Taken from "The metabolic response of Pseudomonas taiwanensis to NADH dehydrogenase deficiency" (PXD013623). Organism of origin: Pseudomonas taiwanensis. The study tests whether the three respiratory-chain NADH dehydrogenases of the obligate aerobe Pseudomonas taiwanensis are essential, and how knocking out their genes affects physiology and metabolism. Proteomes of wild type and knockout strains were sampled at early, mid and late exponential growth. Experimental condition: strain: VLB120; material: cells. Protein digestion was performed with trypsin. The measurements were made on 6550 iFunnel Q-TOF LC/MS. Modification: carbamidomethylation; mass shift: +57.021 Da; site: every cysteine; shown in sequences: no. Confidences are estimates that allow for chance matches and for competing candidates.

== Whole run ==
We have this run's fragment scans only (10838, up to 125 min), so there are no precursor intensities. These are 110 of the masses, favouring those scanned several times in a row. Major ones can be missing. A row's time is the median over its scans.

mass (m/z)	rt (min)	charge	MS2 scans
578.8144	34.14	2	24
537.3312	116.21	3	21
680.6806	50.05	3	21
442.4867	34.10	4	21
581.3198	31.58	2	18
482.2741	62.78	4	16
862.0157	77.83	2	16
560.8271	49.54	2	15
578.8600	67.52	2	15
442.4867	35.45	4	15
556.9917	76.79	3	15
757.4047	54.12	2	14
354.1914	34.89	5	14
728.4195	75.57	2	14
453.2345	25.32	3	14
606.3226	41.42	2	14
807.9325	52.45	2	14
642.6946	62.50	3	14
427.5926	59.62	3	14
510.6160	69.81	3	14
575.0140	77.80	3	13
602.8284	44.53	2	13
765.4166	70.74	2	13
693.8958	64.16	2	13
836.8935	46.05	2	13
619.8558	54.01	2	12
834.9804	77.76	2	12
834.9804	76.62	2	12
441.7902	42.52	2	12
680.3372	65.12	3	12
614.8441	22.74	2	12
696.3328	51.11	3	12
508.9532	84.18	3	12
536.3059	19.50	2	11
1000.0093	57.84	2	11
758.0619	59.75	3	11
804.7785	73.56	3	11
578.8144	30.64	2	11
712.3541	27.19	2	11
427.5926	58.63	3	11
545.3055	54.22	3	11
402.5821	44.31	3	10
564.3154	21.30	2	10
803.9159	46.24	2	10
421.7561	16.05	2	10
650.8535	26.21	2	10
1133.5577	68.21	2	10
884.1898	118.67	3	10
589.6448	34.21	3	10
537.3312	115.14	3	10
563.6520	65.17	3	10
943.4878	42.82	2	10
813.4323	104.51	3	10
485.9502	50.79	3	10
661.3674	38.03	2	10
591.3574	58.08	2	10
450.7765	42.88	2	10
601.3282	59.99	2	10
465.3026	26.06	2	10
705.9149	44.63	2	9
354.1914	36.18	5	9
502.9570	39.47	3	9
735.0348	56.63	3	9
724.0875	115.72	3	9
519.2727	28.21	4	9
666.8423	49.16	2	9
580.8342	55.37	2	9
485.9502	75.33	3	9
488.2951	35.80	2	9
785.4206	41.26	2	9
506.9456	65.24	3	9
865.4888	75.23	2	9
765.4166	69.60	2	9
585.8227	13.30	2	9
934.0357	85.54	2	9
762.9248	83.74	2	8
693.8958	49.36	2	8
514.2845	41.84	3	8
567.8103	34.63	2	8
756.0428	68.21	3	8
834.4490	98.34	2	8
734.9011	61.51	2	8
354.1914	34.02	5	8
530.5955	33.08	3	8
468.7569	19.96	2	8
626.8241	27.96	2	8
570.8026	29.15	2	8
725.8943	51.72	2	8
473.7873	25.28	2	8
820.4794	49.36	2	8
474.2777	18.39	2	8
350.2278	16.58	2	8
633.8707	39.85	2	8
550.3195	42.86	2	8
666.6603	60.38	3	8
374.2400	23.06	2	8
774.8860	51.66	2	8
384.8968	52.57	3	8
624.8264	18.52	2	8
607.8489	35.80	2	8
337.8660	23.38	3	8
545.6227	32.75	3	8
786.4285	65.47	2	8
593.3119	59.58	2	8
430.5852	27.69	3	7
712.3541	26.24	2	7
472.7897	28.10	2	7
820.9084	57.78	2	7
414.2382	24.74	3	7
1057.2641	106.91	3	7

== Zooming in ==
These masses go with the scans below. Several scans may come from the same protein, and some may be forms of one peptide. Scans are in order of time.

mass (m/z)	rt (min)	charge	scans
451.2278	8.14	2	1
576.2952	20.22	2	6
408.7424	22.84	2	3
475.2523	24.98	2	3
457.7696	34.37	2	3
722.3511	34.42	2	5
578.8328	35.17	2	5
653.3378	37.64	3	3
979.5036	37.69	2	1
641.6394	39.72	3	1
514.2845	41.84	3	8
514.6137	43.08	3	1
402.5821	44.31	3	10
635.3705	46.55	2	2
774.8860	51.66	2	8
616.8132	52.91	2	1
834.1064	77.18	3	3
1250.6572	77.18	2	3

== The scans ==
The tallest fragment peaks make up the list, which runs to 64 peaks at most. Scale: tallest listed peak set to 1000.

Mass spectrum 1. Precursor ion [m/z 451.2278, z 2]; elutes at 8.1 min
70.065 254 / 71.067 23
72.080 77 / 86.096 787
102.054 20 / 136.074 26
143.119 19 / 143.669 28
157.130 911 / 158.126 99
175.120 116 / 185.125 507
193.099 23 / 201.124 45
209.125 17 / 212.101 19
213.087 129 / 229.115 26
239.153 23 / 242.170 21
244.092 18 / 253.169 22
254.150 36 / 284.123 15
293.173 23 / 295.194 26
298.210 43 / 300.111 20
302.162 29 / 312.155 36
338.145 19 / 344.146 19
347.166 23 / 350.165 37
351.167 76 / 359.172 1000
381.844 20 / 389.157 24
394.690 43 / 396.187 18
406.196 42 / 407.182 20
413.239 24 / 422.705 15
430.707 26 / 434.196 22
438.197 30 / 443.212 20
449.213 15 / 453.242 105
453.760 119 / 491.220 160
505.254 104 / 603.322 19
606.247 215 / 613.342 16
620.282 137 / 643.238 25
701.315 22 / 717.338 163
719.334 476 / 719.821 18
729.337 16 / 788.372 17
Fragment matches: y1 +R (175.12) | y4 +VAC (505.25) | y5 +D (620.28) | y6 +P (717.34) | y6^2 (359.17) | y7 +A (788.37) | y7^2 (394.69) | b2 +LA (185.13) | y3-NH3 (389.16) | y6-H2O^2 (350.17) | PD internal (213.09) | APD internal (284.12) | PDV internal (312.16) | Imm-P (70.07) | Imm-V (72.08) | Imm-L/I (86.10) | Imm-P+i (71.07)
Peptide call: LAPDVACR
Estimated probability: 0.95
From: Sn-glycerol-3-phosphate ABC transporter ATP-binding protein UgpC (ugpC, A0ABR6V4S7)

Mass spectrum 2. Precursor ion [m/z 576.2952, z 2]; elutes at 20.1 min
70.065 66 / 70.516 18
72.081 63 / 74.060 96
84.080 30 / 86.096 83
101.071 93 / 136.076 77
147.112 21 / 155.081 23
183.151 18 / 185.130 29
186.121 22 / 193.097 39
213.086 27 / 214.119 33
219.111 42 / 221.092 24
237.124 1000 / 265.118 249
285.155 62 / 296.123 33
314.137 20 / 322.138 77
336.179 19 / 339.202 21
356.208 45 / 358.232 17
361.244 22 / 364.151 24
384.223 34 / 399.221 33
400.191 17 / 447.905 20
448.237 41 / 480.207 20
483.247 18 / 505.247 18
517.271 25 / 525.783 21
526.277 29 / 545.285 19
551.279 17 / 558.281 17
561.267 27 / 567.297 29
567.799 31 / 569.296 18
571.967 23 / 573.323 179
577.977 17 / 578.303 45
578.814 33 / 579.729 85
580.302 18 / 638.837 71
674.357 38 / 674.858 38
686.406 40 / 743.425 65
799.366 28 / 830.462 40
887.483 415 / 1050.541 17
Fragment matches: y1 +K (147.11) | y3 +TL (361.24) | y5 +PD (573.32) | y6 +L (686.41) | y7 +G (743.43) | y8 +S (830.46) | y9 +G (887.48) | y10 +Y (1050.54) | y10^2 (525.78) | b2 +TY (265.12) | b3 +G (322.14) | y10-NH3^2 (517.27) | b6-H2O (561.27) | a1 (74.06) | a2 (237.12) | precursor-H2O^2 (567.30) | YG-CO internal (193.10) | PD internal (213.09) | YG internal (221.09) | Imm-P (70.07) | Imm-K-NH3 (84.08) | Imm-L/I (86.10) | Imm-Y (136.08) | precursor-H2O^2+i (567.80)
Peptide call: TYGSGLPDTLK
Estimated probability: 0.99
From: Sn-glycerol-3-phosphate ABC transporter ATP-binding protein UgpC (ugpC, A0ABR6V4S7)

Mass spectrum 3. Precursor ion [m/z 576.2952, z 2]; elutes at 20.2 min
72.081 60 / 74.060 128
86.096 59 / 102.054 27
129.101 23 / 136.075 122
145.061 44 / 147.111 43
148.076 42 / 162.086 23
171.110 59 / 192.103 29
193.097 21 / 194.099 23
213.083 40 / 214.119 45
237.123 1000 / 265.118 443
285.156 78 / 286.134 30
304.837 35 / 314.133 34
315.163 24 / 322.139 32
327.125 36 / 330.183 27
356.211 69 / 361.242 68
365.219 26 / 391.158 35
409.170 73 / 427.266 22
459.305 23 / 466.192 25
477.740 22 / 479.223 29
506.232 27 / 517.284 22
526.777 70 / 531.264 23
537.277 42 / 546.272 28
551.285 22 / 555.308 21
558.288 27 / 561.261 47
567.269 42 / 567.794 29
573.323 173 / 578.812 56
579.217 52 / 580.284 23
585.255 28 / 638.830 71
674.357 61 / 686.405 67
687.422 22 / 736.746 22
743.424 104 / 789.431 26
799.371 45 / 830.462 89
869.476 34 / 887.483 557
The same precursor as scan 2 and at about the same time. The peaks in common include that scan's b3, y1, y3, y5, y6, y7, y8 and y9.
Fragment matches: y1 +K (147.11) | y3 +TL (361.24) | y5 +PD (573.32) | y6 +L (686.41) | y7 +G (743.42) | y8 +S (830.46) | y9 +G (887.48) | b2 +TY (265.12) | b3 +G (322.14) | b4 +S (409.17) | b5 +G (466.19) | y1-H2O (129.10) | y5-H2O (555.31) | y9-H2O (869.48) | b4-H2O (391.16) | b6-H2O (561.26) | a1 (74.06) | a2 (237.12) | precursor-NH3^2 (567.79) | GS internal (145.06) | PDT internal (314.13) | GSGL internal (315.16) | Imm-L/I (86.10) | Imm-Y (136.08)
Peptide call: TYGSGLPDTLK
Estimated probability: 0.99
From: Sn-glycerol-3-phosphate ABC transporter ATP-binding protein UgpC (ugpC, A0ABR6V4S7)

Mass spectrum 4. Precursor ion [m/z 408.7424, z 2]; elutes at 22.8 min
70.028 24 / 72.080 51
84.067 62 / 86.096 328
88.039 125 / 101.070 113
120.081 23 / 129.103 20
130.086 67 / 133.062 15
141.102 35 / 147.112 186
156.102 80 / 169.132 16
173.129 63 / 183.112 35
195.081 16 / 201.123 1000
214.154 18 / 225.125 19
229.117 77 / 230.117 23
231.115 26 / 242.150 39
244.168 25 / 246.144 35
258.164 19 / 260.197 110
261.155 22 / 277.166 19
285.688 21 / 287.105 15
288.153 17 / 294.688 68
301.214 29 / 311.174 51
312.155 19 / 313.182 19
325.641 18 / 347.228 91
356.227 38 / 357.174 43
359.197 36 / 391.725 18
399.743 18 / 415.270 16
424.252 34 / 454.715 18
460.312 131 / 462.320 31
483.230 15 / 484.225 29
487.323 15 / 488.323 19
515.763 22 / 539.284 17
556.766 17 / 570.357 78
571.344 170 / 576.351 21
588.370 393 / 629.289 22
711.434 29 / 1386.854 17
Fragment matches: y1 +K (147.11) | y2 +I (260.20) | y3 +S (347.23) | y4 +L (460.31) | y5 +Q (588.37) | y5^2 (294.69) | b2 +DI (229.12) | b3 +Q (357.17) | y1-H2O (129.10) | y1-NH3 (130.09) | y5-H2O (570.36) | y5-NH3 (571.34) | b5-H2O (539.28) | a1 (88.04) | a2 (201.12) | precursor-H2O^2 (399.74) | IQ-CO internal (214.15) | IQ internal (242.15) | Imm-L/I (86.10) | Imm-Q (101.07)
Peptide call: DIQLSIK
Estimated probability: 0.85
Close rivals: other 0.15
From: Sn-glycerol-3-phosphate ABC transporter ATP-binding protein UgpC (ugpC, A0ABR6V4S7)

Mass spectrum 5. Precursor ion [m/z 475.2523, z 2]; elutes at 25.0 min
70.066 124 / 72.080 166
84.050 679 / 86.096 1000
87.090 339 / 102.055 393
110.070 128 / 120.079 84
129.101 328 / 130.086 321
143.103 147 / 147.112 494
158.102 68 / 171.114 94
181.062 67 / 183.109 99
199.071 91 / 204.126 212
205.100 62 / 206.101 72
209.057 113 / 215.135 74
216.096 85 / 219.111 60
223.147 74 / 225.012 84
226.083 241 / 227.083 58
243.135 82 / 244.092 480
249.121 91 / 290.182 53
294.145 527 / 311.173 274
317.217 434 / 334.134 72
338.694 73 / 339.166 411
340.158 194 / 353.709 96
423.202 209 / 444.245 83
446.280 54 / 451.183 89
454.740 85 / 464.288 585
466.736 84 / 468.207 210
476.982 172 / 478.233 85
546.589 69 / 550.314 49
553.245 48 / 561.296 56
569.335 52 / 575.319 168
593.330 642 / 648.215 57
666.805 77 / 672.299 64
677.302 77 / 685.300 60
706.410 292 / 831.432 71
Fragment matches: y1 +K (147.11) | y3 +GL (317.22) | y4 +F (464.29) | y5 +E (593.33) | y6 +I (706.41) | y6^2 (353.71) | b2 +EN (244.09) | y1-H2O (129.10) | y1-NH3 (130.09) | y5-H2O (575.32) | b2-H2O (226.08) | b3-H2O (339.17) | b4-H2O (468.21) | b6-H2O (672.30) | a1 (102.06) | a2 (216.10) | precursor-NH3^2 (466.74) | GL internal (171.11) | IE internal (243.14) | Imm-L/I (86.10) | Imm-F (120.08)
Peptide call: ENIEFGLK
Estimated probability: 0.99
From: Sn-glycerol-3-phosphate ABC transporter ATP-binding protein UgpC (ugpC, A0ABR6V4S7)

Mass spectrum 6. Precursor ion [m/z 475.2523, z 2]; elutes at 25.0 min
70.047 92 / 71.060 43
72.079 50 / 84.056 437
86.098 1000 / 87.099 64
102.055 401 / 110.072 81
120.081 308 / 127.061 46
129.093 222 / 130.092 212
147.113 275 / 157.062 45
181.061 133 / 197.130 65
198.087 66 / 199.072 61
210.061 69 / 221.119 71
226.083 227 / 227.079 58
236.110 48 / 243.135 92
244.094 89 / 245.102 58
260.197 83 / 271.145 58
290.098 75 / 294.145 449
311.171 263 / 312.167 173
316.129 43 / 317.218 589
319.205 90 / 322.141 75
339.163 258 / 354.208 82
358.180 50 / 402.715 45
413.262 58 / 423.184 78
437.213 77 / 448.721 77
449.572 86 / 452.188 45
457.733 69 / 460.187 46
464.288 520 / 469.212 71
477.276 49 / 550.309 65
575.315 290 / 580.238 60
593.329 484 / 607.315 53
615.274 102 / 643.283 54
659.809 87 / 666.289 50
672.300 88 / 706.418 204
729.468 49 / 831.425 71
Same precursor as scan 5 and at about the same time. The peaks in common include scan 5's b2, y1, y3, y4, y5 and y6.
Fragment matches: y1 +K (147.11) | y2 +L (260.20) | y3 +G (317.22) | y4 +F (464.29) | y5 +E (593.33) | y6 +I (706.42) | b2 +EN (244.09) | y5-H2O (575.32) | b2-H2O (226.08) | b3-H2O (339.16) | b5-H2O (615.27) | b6-H2O (672.30) | a1 (102.06) | IE internal (243.14) | Imm-L/I (86.10) | Imm-F (120.08)
Peptide call: ENIEFGLK
Estimated probability: 0.99
From: Sn-glycerol-3-phosphate ABC transporter ATP-binding protein UgpC (ugpC, A0ABR6V4S7)

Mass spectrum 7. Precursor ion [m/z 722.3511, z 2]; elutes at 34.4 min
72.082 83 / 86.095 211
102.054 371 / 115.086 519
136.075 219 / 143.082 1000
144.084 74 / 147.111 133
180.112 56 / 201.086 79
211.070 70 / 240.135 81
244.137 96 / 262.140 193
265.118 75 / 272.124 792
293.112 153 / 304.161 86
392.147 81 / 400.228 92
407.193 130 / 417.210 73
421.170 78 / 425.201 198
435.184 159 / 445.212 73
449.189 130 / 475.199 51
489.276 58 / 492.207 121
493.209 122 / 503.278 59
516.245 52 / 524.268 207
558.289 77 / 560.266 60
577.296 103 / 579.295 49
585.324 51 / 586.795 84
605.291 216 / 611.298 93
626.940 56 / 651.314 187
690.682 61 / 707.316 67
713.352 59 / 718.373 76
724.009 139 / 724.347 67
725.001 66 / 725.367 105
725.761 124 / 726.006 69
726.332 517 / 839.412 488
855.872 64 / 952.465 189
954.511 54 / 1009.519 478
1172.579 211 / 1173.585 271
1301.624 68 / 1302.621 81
Fragment matches: y1 +K (147.11) | y2 +D (262.14) | y3 +Y (425.20) | y4 +V (524.27) | y5 +S (611.30) | y6 +D (726.33) | y7 +I (839.41) | y9 +GL (1009.52) | y10 +Y (1172.58) | y10^2 (586.80) | y11 +E (1301.62) | y11^2 (651.31) | b2 +AA (143.08) | b3 +E (272.12) | b4 +Y (435.18) | b5 +G (492.21) | b6 +L (605.29) | b7 +I (718.37) | y3-H2O (407.19) | a2 (115.09) | a6 (577.30) | precursor-H2O^2 (713.35) | AE internal (201.09) | EY-CO internal (265.12) | EY internal (293.11) | AEYG internal (421.17) | Imm-V (72.08) | Imm-L/I (86.10) | Imm-E (102.05) | Imm-Y (136.08) | b2+i (144.08) | y10+i (1173.59) | y11+i (1302.62)
Peptide call: AAEYGLIDSVYDK
Estimated probability: 0.99
From: ATP-dependent Clp protease proteolytic subunit (clpP, A0A7L9GA67)

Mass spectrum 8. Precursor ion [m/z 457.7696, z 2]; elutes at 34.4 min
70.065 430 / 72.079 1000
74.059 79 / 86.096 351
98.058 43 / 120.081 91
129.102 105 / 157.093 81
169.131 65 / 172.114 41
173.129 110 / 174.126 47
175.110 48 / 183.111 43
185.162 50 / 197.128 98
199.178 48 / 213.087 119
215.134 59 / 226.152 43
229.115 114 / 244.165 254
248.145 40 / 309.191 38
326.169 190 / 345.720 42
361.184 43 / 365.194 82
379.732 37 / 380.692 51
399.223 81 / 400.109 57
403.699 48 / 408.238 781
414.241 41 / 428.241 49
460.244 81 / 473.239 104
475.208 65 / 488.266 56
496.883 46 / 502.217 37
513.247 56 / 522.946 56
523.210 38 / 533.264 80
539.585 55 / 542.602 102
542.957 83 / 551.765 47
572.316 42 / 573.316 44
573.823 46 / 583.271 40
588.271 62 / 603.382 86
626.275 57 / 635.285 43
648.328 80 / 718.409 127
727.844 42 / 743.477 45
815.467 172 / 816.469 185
Fragment matches: y2 +PK (244.17) | y5 +LFV (603.38) | y6 +D (718.41) | y7 +P (815.47) | y7^2 (408.24) | b2 +VP (197.13) | b5 +DLF (572.32) | y1-H2O (129.10) | y2-H2O (226.15) | a2 (169.13) | PD internal (213.09) | PDL internal (326.17) | PDLF internal (473.24) | Imm-P (70.07) | Imm-V (72.08) | Imm-L/I (86.10) | Imm-F (120.08)
Peptide call: VPDLFVPK
Estimated probability: 0.99
From: Electron transfer flavoprotein-ubiquinone oxidoreductase (HU747_00095, A0ABR6V0J1)

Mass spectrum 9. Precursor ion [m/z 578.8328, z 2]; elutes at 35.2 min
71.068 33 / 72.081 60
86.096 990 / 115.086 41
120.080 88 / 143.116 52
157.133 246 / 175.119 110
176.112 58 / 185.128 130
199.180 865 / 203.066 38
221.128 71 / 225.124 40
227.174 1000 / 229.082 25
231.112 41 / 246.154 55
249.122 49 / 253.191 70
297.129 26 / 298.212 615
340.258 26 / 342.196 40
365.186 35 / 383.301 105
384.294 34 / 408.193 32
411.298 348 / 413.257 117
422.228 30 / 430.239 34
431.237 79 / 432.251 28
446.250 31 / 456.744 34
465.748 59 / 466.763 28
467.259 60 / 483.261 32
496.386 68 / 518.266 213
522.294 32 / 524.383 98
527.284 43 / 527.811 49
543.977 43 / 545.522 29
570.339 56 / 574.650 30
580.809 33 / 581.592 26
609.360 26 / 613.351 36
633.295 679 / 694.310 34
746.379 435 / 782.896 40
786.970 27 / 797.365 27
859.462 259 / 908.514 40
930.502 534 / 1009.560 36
Fragment matches: y1 +R (175.12) | y2 +A (246.15) | y4 +GQ (431.24) | y5 +S (518.27) | y6 +D (633.30) | y7 +L (746.38) | y8 +L (859.46) | y8^2 (430.24) | y9 +A (930.50) | y9^2 (465.75) | y10^2 +L (522.29) | b2 +LL (227.17) | b3 +A (298.21) | b4 +L (411.30) | b5 +L (524.38) | y7-NH3^2 (365.19) | y9-H2O^2 (456.74) | a2 (199.18) | a4 (383.30) | a5 (496.39) | LA-CO internal (157.13) | LA internal (185.13) | DS internal (203.07) | Imm-L/I (86.10)
Peptide call: LLALLDSGQAR
Estimated probability: 0.99
From: Sn-glycerol-3-phosphate ABC transporter ATP-binding protein UgpC (ugpC, A0ABR6V4S7)

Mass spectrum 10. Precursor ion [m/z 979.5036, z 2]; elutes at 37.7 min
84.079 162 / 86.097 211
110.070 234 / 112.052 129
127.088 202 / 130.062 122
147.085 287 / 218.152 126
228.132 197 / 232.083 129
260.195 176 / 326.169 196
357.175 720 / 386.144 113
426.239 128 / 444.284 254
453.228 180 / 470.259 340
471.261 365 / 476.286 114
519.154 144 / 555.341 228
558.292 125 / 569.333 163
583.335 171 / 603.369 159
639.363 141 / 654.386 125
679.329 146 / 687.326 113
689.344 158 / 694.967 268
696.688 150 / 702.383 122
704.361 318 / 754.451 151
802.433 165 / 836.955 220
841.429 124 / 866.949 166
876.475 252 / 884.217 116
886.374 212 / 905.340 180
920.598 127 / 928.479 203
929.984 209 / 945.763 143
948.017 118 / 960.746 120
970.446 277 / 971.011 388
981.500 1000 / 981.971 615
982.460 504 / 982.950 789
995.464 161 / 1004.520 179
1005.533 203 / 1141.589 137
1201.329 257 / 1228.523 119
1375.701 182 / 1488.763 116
Fragment matches: y2 +IK (260.20) | y5 +LET (603.37) | y9 (1004.52) | y10 +H (1141.59) | y12 +AY (1375.70) | y13 +L (1488.76) | b2 +LN (228.13) | b3 +E (357.18) | b4 +L (470.26) | b5 +L (583.34) | b6 +A (654.39) | y12-H2O^2 (679.33) | b4-NH3 (453.23) | precursor-NH3^2 (971.01) | Imm-K-NH3 (84.08) | Imm-L/I (86.10) | Imm-H (110.07)
Peptide call: LNELLAYHTGQDLETIK
Estimated probability: 0.99
From: ATP-dependent Clp protease proteolytic subunit (clpP, A0A7L9GA67)

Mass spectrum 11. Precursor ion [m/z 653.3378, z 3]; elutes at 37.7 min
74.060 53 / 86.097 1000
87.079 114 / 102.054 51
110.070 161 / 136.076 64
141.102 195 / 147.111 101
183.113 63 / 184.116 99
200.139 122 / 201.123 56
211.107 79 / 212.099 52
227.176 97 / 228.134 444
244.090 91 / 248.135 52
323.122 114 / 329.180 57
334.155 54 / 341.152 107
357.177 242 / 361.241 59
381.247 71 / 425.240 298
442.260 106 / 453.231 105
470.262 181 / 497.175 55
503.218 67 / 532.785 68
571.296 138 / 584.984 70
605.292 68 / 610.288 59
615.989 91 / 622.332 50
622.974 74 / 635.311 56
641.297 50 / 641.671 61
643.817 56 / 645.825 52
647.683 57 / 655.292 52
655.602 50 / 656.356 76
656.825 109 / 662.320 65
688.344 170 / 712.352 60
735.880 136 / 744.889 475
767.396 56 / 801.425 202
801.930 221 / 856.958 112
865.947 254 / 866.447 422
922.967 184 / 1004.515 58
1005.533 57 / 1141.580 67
The same neutral mass as scan 10, in a different charge state and at about the same time. The peaks in common include scan 10's b2, b3, b4, y9 and y10.
Fragment matches: y1 +K (147.11) | y1^2 (74.06) | y3 +TI (361.24) | y9 (1004.52) | y10 +H (1141.58) | y10^2 (571.30) | y12^2 +AY (688.34) | y13^2 +L (744.89) | y14^2 +L (801.43) | y15^2 +E (865.95) | y16^2 +N (922.97) | b2 +LN (228.13) | b3 +E (357.18) | b4 +L (470.26) | y11-H2O^2 (643.82) | y13-H2O^2 (735.88) | y15-H2O^2 (856.96) | b2-NH3 (211.11) | b4-NH3 (453.23) | a2 (200.14) | a3 (329.18) | LL internal (227.18) | NE internal (244.09) | Imm-L/I (86.10) | Imm-E (102.05) | Imm-H (110.07) | Imm-Y (136.08) | y14^2+i (801.93) | y15^2+i (866.45)
Peptide call: LNELLAYHTGQDLETIK
Estimated probability: 0.99
From: ATP-dependent Clp protease proteolytic subunit (clpP, A0A7L9GA67)

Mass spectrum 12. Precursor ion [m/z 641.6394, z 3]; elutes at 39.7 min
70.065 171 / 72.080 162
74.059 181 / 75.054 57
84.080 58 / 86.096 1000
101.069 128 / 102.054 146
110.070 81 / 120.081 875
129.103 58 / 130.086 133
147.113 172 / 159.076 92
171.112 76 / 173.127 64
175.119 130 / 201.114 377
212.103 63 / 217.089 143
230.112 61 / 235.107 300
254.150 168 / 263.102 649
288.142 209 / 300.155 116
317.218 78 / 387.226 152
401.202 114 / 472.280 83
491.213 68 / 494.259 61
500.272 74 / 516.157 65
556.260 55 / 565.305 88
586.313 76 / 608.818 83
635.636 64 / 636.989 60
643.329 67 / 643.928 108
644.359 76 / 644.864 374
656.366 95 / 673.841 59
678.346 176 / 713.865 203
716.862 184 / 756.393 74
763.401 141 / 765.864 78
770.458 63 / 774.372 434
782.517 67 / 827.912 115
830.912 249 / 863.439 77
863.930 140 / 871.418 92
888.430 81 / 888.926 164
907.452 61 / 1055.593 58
Fragment matches: y1 +K (147.11) | y1^2 (74.06) | y3 +GL (317.22) | y10^2 (565.31) | y11^2 +S (608.82) | y13^2 +SE (716.86) | y14^2 +D (774.37) | y15^2 +L (830.91) | y16^2 +D (888.43) | b2 +FD (263.10) | b4 +LD (491.21) | y1-H2O (129.10) | y1-NH3 (130.09) | y14-NH3^2 (765.86) | a2 (235.11) | precursor-H2O^3 (635.64) | GI internal (171.11) | Imm-V (72.08) | Imm-K-NH3 (84.08) | Imm-L/I (86.10) | Imm-Q (101.07) | Imm-E (102.05) | Imm-H (110.07) | Imm-F (120.08) | y16^2+i (888.93)
Peptide call: FDLDSESDVQHYGIGLK
Estimated probability: 0.99
From: Electron transfer flavoprotein-ubiquinone oxidoreductase (HU747_00095, A0ABR6V0J1)

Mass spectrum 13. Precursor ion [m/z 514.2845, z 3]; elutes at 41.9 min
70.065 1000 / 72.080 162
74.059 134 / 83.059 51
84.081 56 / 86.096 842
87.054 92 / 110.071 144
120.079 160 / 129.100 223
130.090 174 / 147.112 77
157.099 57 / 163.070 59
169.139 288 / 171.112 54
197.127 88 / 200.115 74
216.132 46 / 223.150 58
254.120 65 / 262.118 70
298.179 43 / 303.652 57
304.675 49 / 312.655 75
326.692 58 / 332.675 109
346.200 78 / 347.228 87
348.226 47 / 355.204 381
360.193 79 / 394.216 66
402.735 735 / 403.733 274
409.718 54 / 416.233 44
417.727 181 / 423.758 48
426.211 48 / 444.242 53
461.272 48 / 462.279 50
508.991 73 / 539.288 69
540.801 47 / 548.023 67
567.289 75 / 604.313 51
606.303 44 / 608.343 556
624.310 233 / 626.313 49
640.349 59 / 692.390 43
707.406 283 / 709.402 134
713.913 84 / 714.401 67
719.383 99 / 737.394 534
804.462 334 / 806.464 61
Fragment matches: y1 +K (147.11) | y1^2 (74.06) | y3 +TV (347.23) | y4 +N (461.27) | y5 +F (608.34) | y5^2 (304.68) | y6 +V (707.41) | y7 +P (804.46) | y7^2 (402.74) | y13^2 (713.91) | b6 (567.29) | b7 +G (624.31) | b7^2 (312.66) | b8 +L (737.39) | b9^2 +P (417.73) | b11^2 +VF (540.80) | y4-NH3 (444.24) | y7-NH3^2 (394.22) | b7-H2O (606.30) | b7-H2O^2 (303.65) | b8-H2O (719.38) | b8-H2O^2 (360.19) | a2 (87.05) | a8 (709.40) | LG internal (171.11) | PV internal (197.13) | FN internal (262.12) | Imm-P (70.07) | Imm-V (72.08) | Imm-K-NH3 (84.08) | Imm-L/I (86.10) | Imm-H (110.07) | Imm-F (120.08)
Peptide call: GGTTHLGLPVFNTVK
Estimated probability: 0.99
From: Succinate--CoA ligase [ADP-forming] subunit alpha (sucD, A0ABR6V0S2)

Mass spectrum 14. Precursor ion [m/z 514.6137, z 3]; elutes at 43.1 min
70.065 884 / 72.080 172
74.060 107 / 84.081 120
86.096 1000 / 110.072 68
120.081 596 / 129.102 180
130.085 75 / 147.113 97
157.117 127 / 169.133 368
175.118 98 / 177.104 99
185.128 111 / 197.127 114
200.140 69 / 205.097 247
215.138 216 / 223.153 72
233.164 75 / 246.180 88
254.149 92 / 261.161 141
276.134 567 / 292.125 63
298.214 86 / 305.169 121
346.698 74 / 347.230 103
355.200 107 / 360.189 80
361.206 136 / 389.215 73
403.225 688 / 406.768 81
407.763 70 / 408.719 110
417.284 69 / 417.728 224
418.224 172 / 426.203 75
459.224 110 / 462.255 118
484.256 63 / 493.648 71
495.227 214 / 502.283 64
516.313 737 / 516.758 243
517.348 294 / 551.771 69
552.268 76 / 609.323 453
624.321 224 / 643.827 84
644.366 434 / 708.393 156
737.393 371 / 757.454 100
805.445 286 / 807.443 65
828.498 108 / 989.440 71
Relative to scan 13, the neutral mass is about 0.99 Da heavier. Shared peaks include that scan's b8, b9^2, y1, y1^2 and y3. Moved by the same mass, divided by the ion's charge: scan 13's y4 to 462.26, y5 to 609.32, y5^2 to 305.17, y6 to 708.39, y7 to 805.45.
Fragment matches: y1 +K (147.11) | y1^2 (74.06) | y2 +V (246.18) | y3 +T (347.23) | y4 +N(+0.98) (462.26) | y5 +F (609.32) | y5^2 (305.17) | y6 +V (708.39) | y7 +P (805.45) | y7^2 (403.23) | b8 (737.39) | b9^2 +P (417.73) | y1-H2O (129.10) | y1-NH3 (130.09) | b9-H2O^2 (408.72) | PV-CO internal (169.13) | PV internal (197.13) | PVFN(+0.98) internal (459.22) | Imm-P (70.07) | Imm-V (72.08) | Imm-K-NH3 (84.08) | Imm-L/I (86.10) | Imm-H (110.07) | Imm-F (120.08)
Peptide call: GGTTHLGLPVFN(+0.98)TVK
Estimated probability: 0.99
From: Succinate--CoA ligase [ADP-forming] subunit alpha (sucD, A0ABR6V0S2)

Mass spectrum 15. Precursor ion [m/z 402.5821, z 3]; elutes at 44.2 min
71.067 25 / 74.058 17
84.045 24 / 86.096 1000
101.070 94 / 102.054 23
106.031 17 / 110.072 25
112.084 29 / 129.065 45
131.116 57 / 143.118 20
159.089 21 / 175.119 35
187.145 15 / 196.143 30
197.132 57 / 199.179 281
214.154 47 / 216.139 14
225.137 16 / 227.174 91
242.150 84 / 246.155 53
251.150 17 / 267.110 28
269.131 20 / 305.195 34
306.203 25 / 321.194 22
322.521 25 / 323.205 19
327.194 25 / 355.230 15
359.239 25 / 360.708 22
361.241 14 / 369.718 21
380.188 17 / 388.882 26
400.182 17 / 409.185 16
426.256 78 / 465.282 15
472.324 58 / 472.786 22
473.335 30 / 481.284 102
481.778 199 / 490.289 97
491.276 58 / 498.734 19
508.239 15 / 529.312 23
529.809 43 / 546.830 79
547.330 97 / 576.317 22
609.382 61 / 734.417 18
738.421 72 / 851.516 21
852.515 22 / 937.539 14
Fragment matches: y1 +R (175.12) | y2 +A (246.16) | y3 +L (359.24) | y4 +L (472.32) | y5 +H (609.38) | y5^2 (305.20) | y6 +E (738.42) | y6^2 (369.72) | y7 +I (851.52) | y7^2 (426.26) | y8^2 +Q (490.29) | y8^3 (327.19) | y9^2 +L (546.83) | b2 +LL (227.17) | b3 +Q (355.23) | b6 +IEH (734.42) | y6-H2O^2 (360.71) | y8-H2O^2 (481.28) | y8-NH3^2 (481.78) | a2 (199.18) | LQ-CO internal (214.15) | LQ internal (242.15) | HL internal (251.15) | EH internal (267.11) | Imm-E-H2O (84.05) | Imm-L/I (86.10) | Imm-Q (101.07) | Imm-E (102.05) | Imm-H (110.07) | y9^2+i (547.33) | y7+i (852.52)
Peptide call: LLQIEHLLAR
Estimated probability: 0.99
From: Sn-glycerol-3-phosphate ABC transporter ATP-binding protein UgpC (ugpC, A0ABR6V4S7)

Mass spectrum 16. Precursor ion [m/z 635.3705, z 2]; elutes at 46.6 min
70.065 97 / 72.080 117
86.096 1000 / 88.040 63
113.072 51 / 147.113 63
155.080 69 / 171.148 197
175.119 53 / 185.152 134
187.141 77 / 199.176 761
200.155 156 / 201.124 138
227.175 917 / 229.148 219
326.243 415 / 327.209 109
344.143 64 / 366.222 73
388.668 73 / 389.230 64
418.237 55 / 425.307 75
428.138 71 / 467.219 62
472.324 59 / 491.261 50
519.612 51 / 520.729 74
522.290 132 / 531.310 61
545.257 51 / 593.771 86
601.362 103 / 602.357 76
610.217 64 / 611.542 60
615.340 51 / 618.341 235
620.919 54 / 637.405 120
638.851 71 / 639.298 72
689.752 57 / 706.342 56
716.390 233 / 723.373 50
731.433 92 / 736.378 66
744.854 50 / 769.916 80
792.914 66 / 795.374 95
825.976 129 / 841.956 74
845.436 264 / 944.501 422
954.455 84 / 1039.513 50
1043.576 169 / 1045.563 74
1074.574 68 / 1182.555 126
Fragment matches: y1 +R (175.12) | y4 +ALL (472.32) | y5 +E (601.36) | y6 +D (716.39) | y7 +E (845.44) | y8 +V (944.50) | y9 +V (1043.58) | y9^2 (522.29) | b2 +LL (227.18) | b3 +V (326.24) | b4 +V (425.31) | VED internal (344.14) | Imm-V (72.08) | Imm-L/I (86.10) | Imm-D (88.04)
Peptide call: LLVVEDEALLR
Estimated probability: 0.99
From: Response regulator (ICN73_00475, A0A7L9GG42)

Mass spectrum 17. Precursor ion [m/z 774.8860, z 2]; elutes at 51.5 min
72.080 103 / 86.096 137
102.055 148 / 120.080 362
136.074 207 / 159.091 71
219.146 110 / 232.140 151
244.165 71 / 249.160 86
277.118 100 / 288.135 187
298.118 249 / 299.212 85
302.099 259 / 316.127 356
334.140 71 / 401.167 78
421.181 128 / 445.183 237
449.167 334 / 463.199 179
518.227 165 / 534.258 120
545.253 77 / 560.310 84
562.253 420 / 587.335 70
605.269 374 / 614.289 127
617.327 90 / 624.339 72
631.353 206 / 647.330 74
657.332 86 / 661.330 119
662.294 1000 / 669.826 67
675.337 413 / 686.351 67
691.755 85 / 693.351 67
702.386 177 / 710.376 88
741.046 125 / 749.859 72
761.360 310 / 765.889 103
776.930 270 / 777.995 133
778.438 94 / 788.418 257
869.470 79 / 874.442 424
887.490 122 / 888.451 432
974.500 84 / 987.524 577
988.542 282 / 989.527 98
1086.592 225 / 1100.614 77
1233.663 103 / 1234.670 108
Fragment matches: y4 (421.18) | y6 +PS (605.27) | y7 +G (662.29) | y8 +V (761.36) | y9 +L (874.44) | y10 +I (987.52) | y11 +L (1100.61) | y12^2 +F (624.34) | b3 +DGE (302.10) | b4 +F (449.17) | b5 +L (562.25) | b6 +I (675.34) | b7 +L (788.42) | b8 +V (887.49) | b6-H2O (657.33) | b8-H2O (869.47) | a5 (534.26) | precursor-H2O^2 (765.89) | EF internal (277.12) | GEF internal (334.14) | Imm-V (72.08) | Imm-L/I (86.10) | Imm-E (102.06) | Imm-F (120.08)
Peptide call: DGEFLILVGPSGCGK
Estimated probability: 0.99
From: Sn-glycerol-3-phosphate ABC transporter ATP-binding protein UgpC (ugpC, A0ABR6V4S7)
Probably mixed in: EWFVVDAAGQTLGR (2+, m/z 774.89): y2 (232.14) | b2 (316.13) | b3 (463.20) | y6 (631.35) | b5 (661.33) | y7 (702.39) | y9 (888.45) | y11 (1086.59) | y12 (1233.66)

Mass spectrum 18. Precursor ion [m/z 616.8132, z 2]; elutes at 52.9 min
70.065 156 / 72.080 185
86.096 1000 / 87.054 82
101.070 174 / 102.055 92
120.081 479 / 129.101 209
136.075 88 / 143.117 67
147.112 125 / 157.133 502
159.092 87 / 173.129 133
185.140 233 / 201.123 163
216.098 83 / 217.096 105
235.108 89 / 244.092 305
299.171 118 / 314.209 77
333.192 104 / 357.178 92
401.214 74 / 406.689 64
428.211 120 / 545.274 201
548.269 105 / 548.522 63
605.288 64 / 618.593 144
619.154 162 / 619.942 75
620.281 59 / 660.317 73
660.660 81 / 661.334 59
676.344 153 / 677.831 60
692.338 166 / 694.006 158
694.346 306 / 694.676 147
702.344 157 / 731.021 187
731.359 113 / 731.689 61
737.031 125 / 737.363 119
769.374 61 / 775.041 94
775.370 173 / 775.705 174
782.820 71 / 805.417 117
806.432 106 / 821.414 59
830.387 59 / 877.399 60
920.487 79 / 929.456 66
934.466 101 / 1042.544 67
Fragment matches: y1 +K (147.11) | y2 +W (333.19) | y4 +PD (545.27) | y5 +F (692.34) | y6 +L (805.42) | y7 +E (934.47) | b3 +ALN (299.17) | b4 +E (428.21) | y1-H2O (129.10) | a2 (157.13) | LNE internal (357.18) | Imm-P (70.07) | Imm-L/I (86.10) | Imm-N (87.05) | Imm-E (102.06) | Imm-F (120.08) | Imm-W (159.09)
Peptide call: ALNELFPDWK
Estimated probability: 0.99
From: Electron transfer flavoprotein-ubiquinone oxidoreductase (HU747_00095, A0ABR6V0J1)

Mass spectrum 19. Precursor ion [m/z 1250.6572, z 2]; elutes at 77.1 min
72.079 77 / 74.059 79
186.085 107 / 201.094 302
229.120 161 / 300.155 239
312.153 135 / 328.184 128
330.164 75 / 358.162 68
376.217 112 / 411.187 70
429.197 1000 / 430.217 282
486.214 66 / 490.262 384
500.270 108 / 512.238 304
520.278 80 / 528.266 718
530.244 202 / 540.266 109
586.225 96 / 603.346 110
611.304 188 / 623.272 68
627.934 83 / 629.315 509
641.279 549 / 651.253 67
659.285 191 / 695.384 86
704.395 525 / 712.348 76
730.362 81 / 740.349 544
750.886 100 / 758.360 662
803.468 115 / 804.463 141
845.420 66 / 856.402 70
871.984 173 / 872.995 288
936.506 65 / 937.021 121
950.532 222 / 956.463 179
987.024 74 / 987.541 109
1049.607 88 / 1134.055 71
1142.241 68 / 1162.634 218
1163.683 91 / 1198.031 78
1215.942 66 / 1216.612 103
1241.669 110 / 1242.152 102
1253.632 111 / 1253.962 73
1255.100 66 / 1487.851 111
Fragment matches: y3 +QTK (376.22) | y4 +N (490.26) | y5 +L (603.35) | y6 +T (704.40) | y7 +V (803.47) | y8 +F (950.53) | y9 +V (1049.61) | y13 (1487.85) | y16^2 +PTG (871.98) | y17^2 +E (936.51) | y18^2 +T (987.02) | b3 +AEV (300.16) | b4 +E (429.20) | b5 +V (528.27) | b6 +T (629.32) | b7 +E (758.36) | b9 +PT (956.46) | b4-H2O (411.19) | b6-H2O (611.30) | b7-H2O (740.35) | a5 (500.27) | a7 (730.36) | precursor-H2O^2 (1241.67) | precursor-NH3^2 (1242.15) | EV internal (229.12) | EVT-H2O internal (312.15) | VEV internal (328.18) | EVT internal (330.16) | EVE internal (358.16) | Imm-V (72.08) | Imm-T (74.06)
Peptide call: AEVEVTEPTGPDLLVFVTLNQTK
Estimated probability: 0.99
From: Sn-glycerol-3-phosphate ABC transporter ATP-binding protein UgpC (ugpC, A0ABR6V4S7)

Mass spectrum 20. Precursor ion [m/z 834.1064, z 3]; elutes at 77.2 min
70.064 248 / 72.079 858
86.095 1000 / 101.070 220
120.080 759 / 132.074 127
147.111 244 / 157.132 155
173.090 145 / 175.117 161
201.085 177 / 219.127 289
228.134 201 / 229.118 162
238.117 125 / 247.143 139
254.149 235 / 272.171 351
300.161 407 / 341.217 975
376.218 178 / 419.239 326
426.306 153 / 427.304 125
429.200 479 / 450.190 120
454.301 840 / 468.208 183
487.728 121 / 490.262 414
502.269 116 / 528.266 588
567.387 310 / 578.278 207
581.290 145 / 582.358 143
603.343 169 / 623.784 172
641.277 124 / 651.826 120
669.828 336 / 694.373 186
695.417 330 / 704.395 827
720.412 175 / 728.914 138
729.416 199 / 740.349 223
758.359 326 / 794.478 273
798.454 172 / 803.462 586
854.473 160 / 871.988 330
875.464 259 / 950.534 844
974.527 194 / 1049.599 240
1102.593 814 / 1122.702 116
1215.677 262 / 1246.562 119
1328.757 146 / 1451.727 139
The same neutral mass as scan 19, in a different charge state and at about the same time. Shared peaks include scan 19's y3, y4, y5, y6, y7, y8, y9 and y16^2.
Fragment matches: y1 +K (147.11) | y3 +QT (376.22) | y4 +N (490.26) | y5 +L (603.34) | y6 +T (704.40) | y7 +V (803.46) | y8 +F (950.53) | y9 +V (1049.60) | y16^2 (871.99) | b2 +AE (201.09) | b3 +V (300.16) | b4 +E (429.20) | b5 +V (528.27) | b7 +TE (758.36) | b14 (1451.73) | b7-H2O (740.35) | a2 (173.09) | LN internal (228.13) | EV internal (229.12) | VF internal (247.14) | PTGPD internal (468.21) | PTGPDL internal (581.29) | Imm-P (70.06) | Imm-V (72.08) | Imm-L/I (86.10) | Imm-Q (101.07) | Imm-F (120.08)
Peptide call: AEVEVTEPTGPDLLVFVTLNQTK
Estimated probability: 0.99
From: Sn-glycerol-3-phosphate ABC transporter ATP-binding protein UgpC (ugpC, A0ABR6V4S7)
Probably mixed in: IVQIIGAVIDVEFPR (2+, m/z 834.98): y2 (272.17) | b3 (341.22) | y3 (419.24) | b4 (454.30) | b5 (567.39) | y7 (875.46) | y8 (974.53) | y10 (1102.59) | y11 (1215.68) | y12 (1328.76)

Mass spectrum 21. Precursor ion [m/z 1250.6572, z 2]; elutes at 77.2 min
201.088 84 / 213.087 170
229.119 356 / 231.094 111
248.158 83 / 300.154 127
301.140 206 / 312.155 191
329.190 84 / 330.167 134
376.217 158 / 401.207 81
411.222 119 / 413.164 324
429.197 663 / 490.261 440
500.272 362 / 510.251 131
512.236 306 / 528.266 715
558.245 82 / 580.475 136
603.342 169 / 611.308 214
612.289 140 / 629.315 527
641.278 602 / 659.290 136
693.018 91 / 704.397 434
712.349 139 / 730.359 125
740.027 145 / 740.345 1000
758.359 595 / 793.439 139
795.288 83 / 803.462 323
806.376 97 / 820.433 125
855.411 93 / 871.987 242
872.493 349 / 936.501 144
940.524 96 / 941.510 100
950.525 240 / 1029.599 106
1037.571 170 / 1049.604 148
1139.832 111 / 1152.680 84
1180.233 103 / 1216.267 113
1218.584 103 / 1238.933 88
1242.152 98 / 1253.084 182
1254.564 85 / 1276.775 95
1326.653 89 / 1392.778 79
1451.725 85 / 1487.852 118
Same precursor as scan 19 and at about the same time. The peaks in common include scan 19's y5, y6, y7, y8, y9, y13, y16^2 and y17^2.
Fragment matches: y2 +TK (248.16) | y3 +Q (376.22) | y4 +N (490.26) | y5 +L (603.34) | y6 +T (704.40) | y7 +V (803.46) | y8 +F (950.53) | y9 +V (1049.60) | y13 (1487.85) | y16^2 +PTG (871.99) | y17^2 +E (936.50) | b2 +AE (201.09) | b3 +V (300.15) | b4 +E (429.20) | b5 +V (528.27) | b6 +T (629.32) | b7 +E (758.36) | b8 +P (855.41) | b14 (1451.73) | b5-H2O (510.25) | b6-H2O (611.31) | b7-H2O (740.35) | a5 (500.27) | a7 (730.36) | precursor-NH3^2 (1242.15) | PD internal (213.09) | EV internal (229.12) | EVT-H2O internal (312.16) | EVT internal (330.17) | y16^2+i (872.49)
Peptide call: AEVEVTEPTGPDLLVFVTLNQTK
Estimated probability: 0.99
From: Sn-glycerol-3-phosphate ABC transporter ATP-binding protein UgpC (ugpC, A0ABR6V4S7)

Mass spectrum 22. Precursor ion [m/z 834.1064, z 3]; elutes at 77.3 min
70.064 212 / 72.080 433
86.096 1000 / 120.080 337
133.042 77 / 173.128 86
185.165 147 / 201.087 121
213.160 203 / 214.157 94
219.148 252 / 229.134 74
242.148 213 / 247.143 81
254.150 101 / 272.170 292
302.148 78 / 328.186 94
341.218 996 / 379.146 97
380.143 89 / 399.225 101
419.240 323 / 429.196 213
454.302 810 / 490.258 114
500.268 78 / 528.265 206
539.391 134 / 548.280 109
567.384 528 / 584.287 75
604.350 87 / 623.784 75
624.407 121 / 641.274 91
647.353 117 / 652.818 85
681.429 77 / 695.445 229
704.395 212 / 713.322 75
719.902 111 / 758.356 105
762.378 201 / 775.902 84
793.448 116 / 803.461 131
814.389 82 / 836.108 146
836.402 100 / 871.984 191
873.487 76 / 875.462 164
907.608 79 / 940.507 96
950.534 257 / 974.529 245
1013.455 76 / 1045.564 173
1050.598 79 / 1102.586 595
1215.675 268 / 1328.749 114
Same precursor as scan 20 and at about the same time. The peaks in common include that scan's b4, b5, b7, y4, y6, y7, y8 and y16^2.
Fragment matches: y4 (490.26) | y6 +TL (704.40) | y7 +V (803.46) | y8 +F (950.53) | y16^2 (871.98) | b2 +AE (201.09) | b4 +VE (429.20) | b5 +V (528.27) | b7 +TE (758.36) | a5 (500.27) | VEV internal (328.19) | Imm-P (70.06) | Imm-V (72.08) | Imm-L/I (86.10) | Imm-F (120.08)
Peptide call: AEVEVTEPTGPDLLVFVTLNQTK
Estimated probability: 0.90
From: Sn-glycerol-3-phosphate ABC transporter ATP-binding protein UgpC (ugpC, A0ABR6V4S7)
Probably mixed in: IVQIIGAVIDVEFPR (2+, m/z 834.98): b2 (213.16) | y2 (272.17) | b3 (341.22) | y3 (419.24) | b4 (454.30) | y4 (548.28) | b5 (567.38) | b6 (624.41) | y5 (647.35) | b7 (695.45) | y6 (762.38) | y7 (875.46) | y8 (974.53) | y9 (1045.56) | y10 (1102.59) | y11 (1215.68) | y12 (1328.75)

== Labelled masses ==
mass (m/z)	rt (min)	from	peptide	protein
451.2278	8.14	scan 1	LAPDVACR	ugpC
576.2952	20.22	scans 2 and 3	TYGSGLPDTLK	ugpC
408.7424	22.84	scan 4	DIQLSIK	ugpC
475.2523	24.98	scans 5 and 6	ENIEFGLK	ugpC
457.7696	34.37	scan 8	VPDLFVPK	Electron transfer flavoprotein-ubiquinone oxidoreductase (A0ABR6V0J1)
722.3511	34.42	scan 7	AAEYGLIDSVYDK	clpP
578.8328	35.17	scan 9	LLALLDSGQAR	ugpC
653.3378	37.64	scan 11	LNELLAYHTGQDLETIK	clpP
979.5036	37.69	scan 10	LNELLAYHTGQDLETIK	clpP
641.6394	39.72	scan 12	FDLDSESDVQHYGIGLK	Electron transfer flavoprotein-ubiquinone oxidoreductase (A0ABR6V0J1)
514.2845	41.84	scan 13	GGTTHLGLPVFNTVK	sucD
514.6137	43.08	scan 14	GGTTHLGLPVFN(+0.98)TVK	sucD
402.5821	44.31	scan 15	LLQIEHLLAR	ugpC
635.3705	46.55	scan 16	LLVVEDEALLR	Response regulator (A0A7L9GG42)
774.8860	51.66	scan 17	DGEFLILVGPSGCGK	ugpC
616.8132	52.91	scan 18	ALNELFPDWK	Electron transfer flavoprotein-ubiquinone oxidoreductase (A0ABR6V0J1)
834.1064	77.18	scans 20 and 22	AEVEVTEPTGPDLLVFVTLNQTK	ugpC
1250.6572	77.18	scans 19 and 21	AEVEVTEPTGPDLLVFVTLNQTK	ugpC

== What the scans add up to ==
- Scans 1, 2, 3, 4, 5, 6, 9, 15, 17, 19, 20, 21 and 22: 8 peptides of Sn-glycerol-3-phosphate ABC transporter ATP-binding protein UgpC (ugpC, A0ABR6V4S7). These scans cover residues 12-44, 96-103, 122-131, 255-265, 306-328 and 333-340 of its 384 residues.
- Scans 7, 10 and 11: 2 peptides of ATP-dependent Clp protease proteolytic subunit (clpP, A0A7L9GA67). These scans cover residues 166-182 and 196-208 of its 213 residues.
- Scans 8, 12 and 18: 3 peptides of Electron transfer flavoprotein-ubiquinone oxidoreductase (HU747_00095, A0ABR6V0J1). These scans cover residues 68-77, 104-111 and 208-224 of its 560 residues.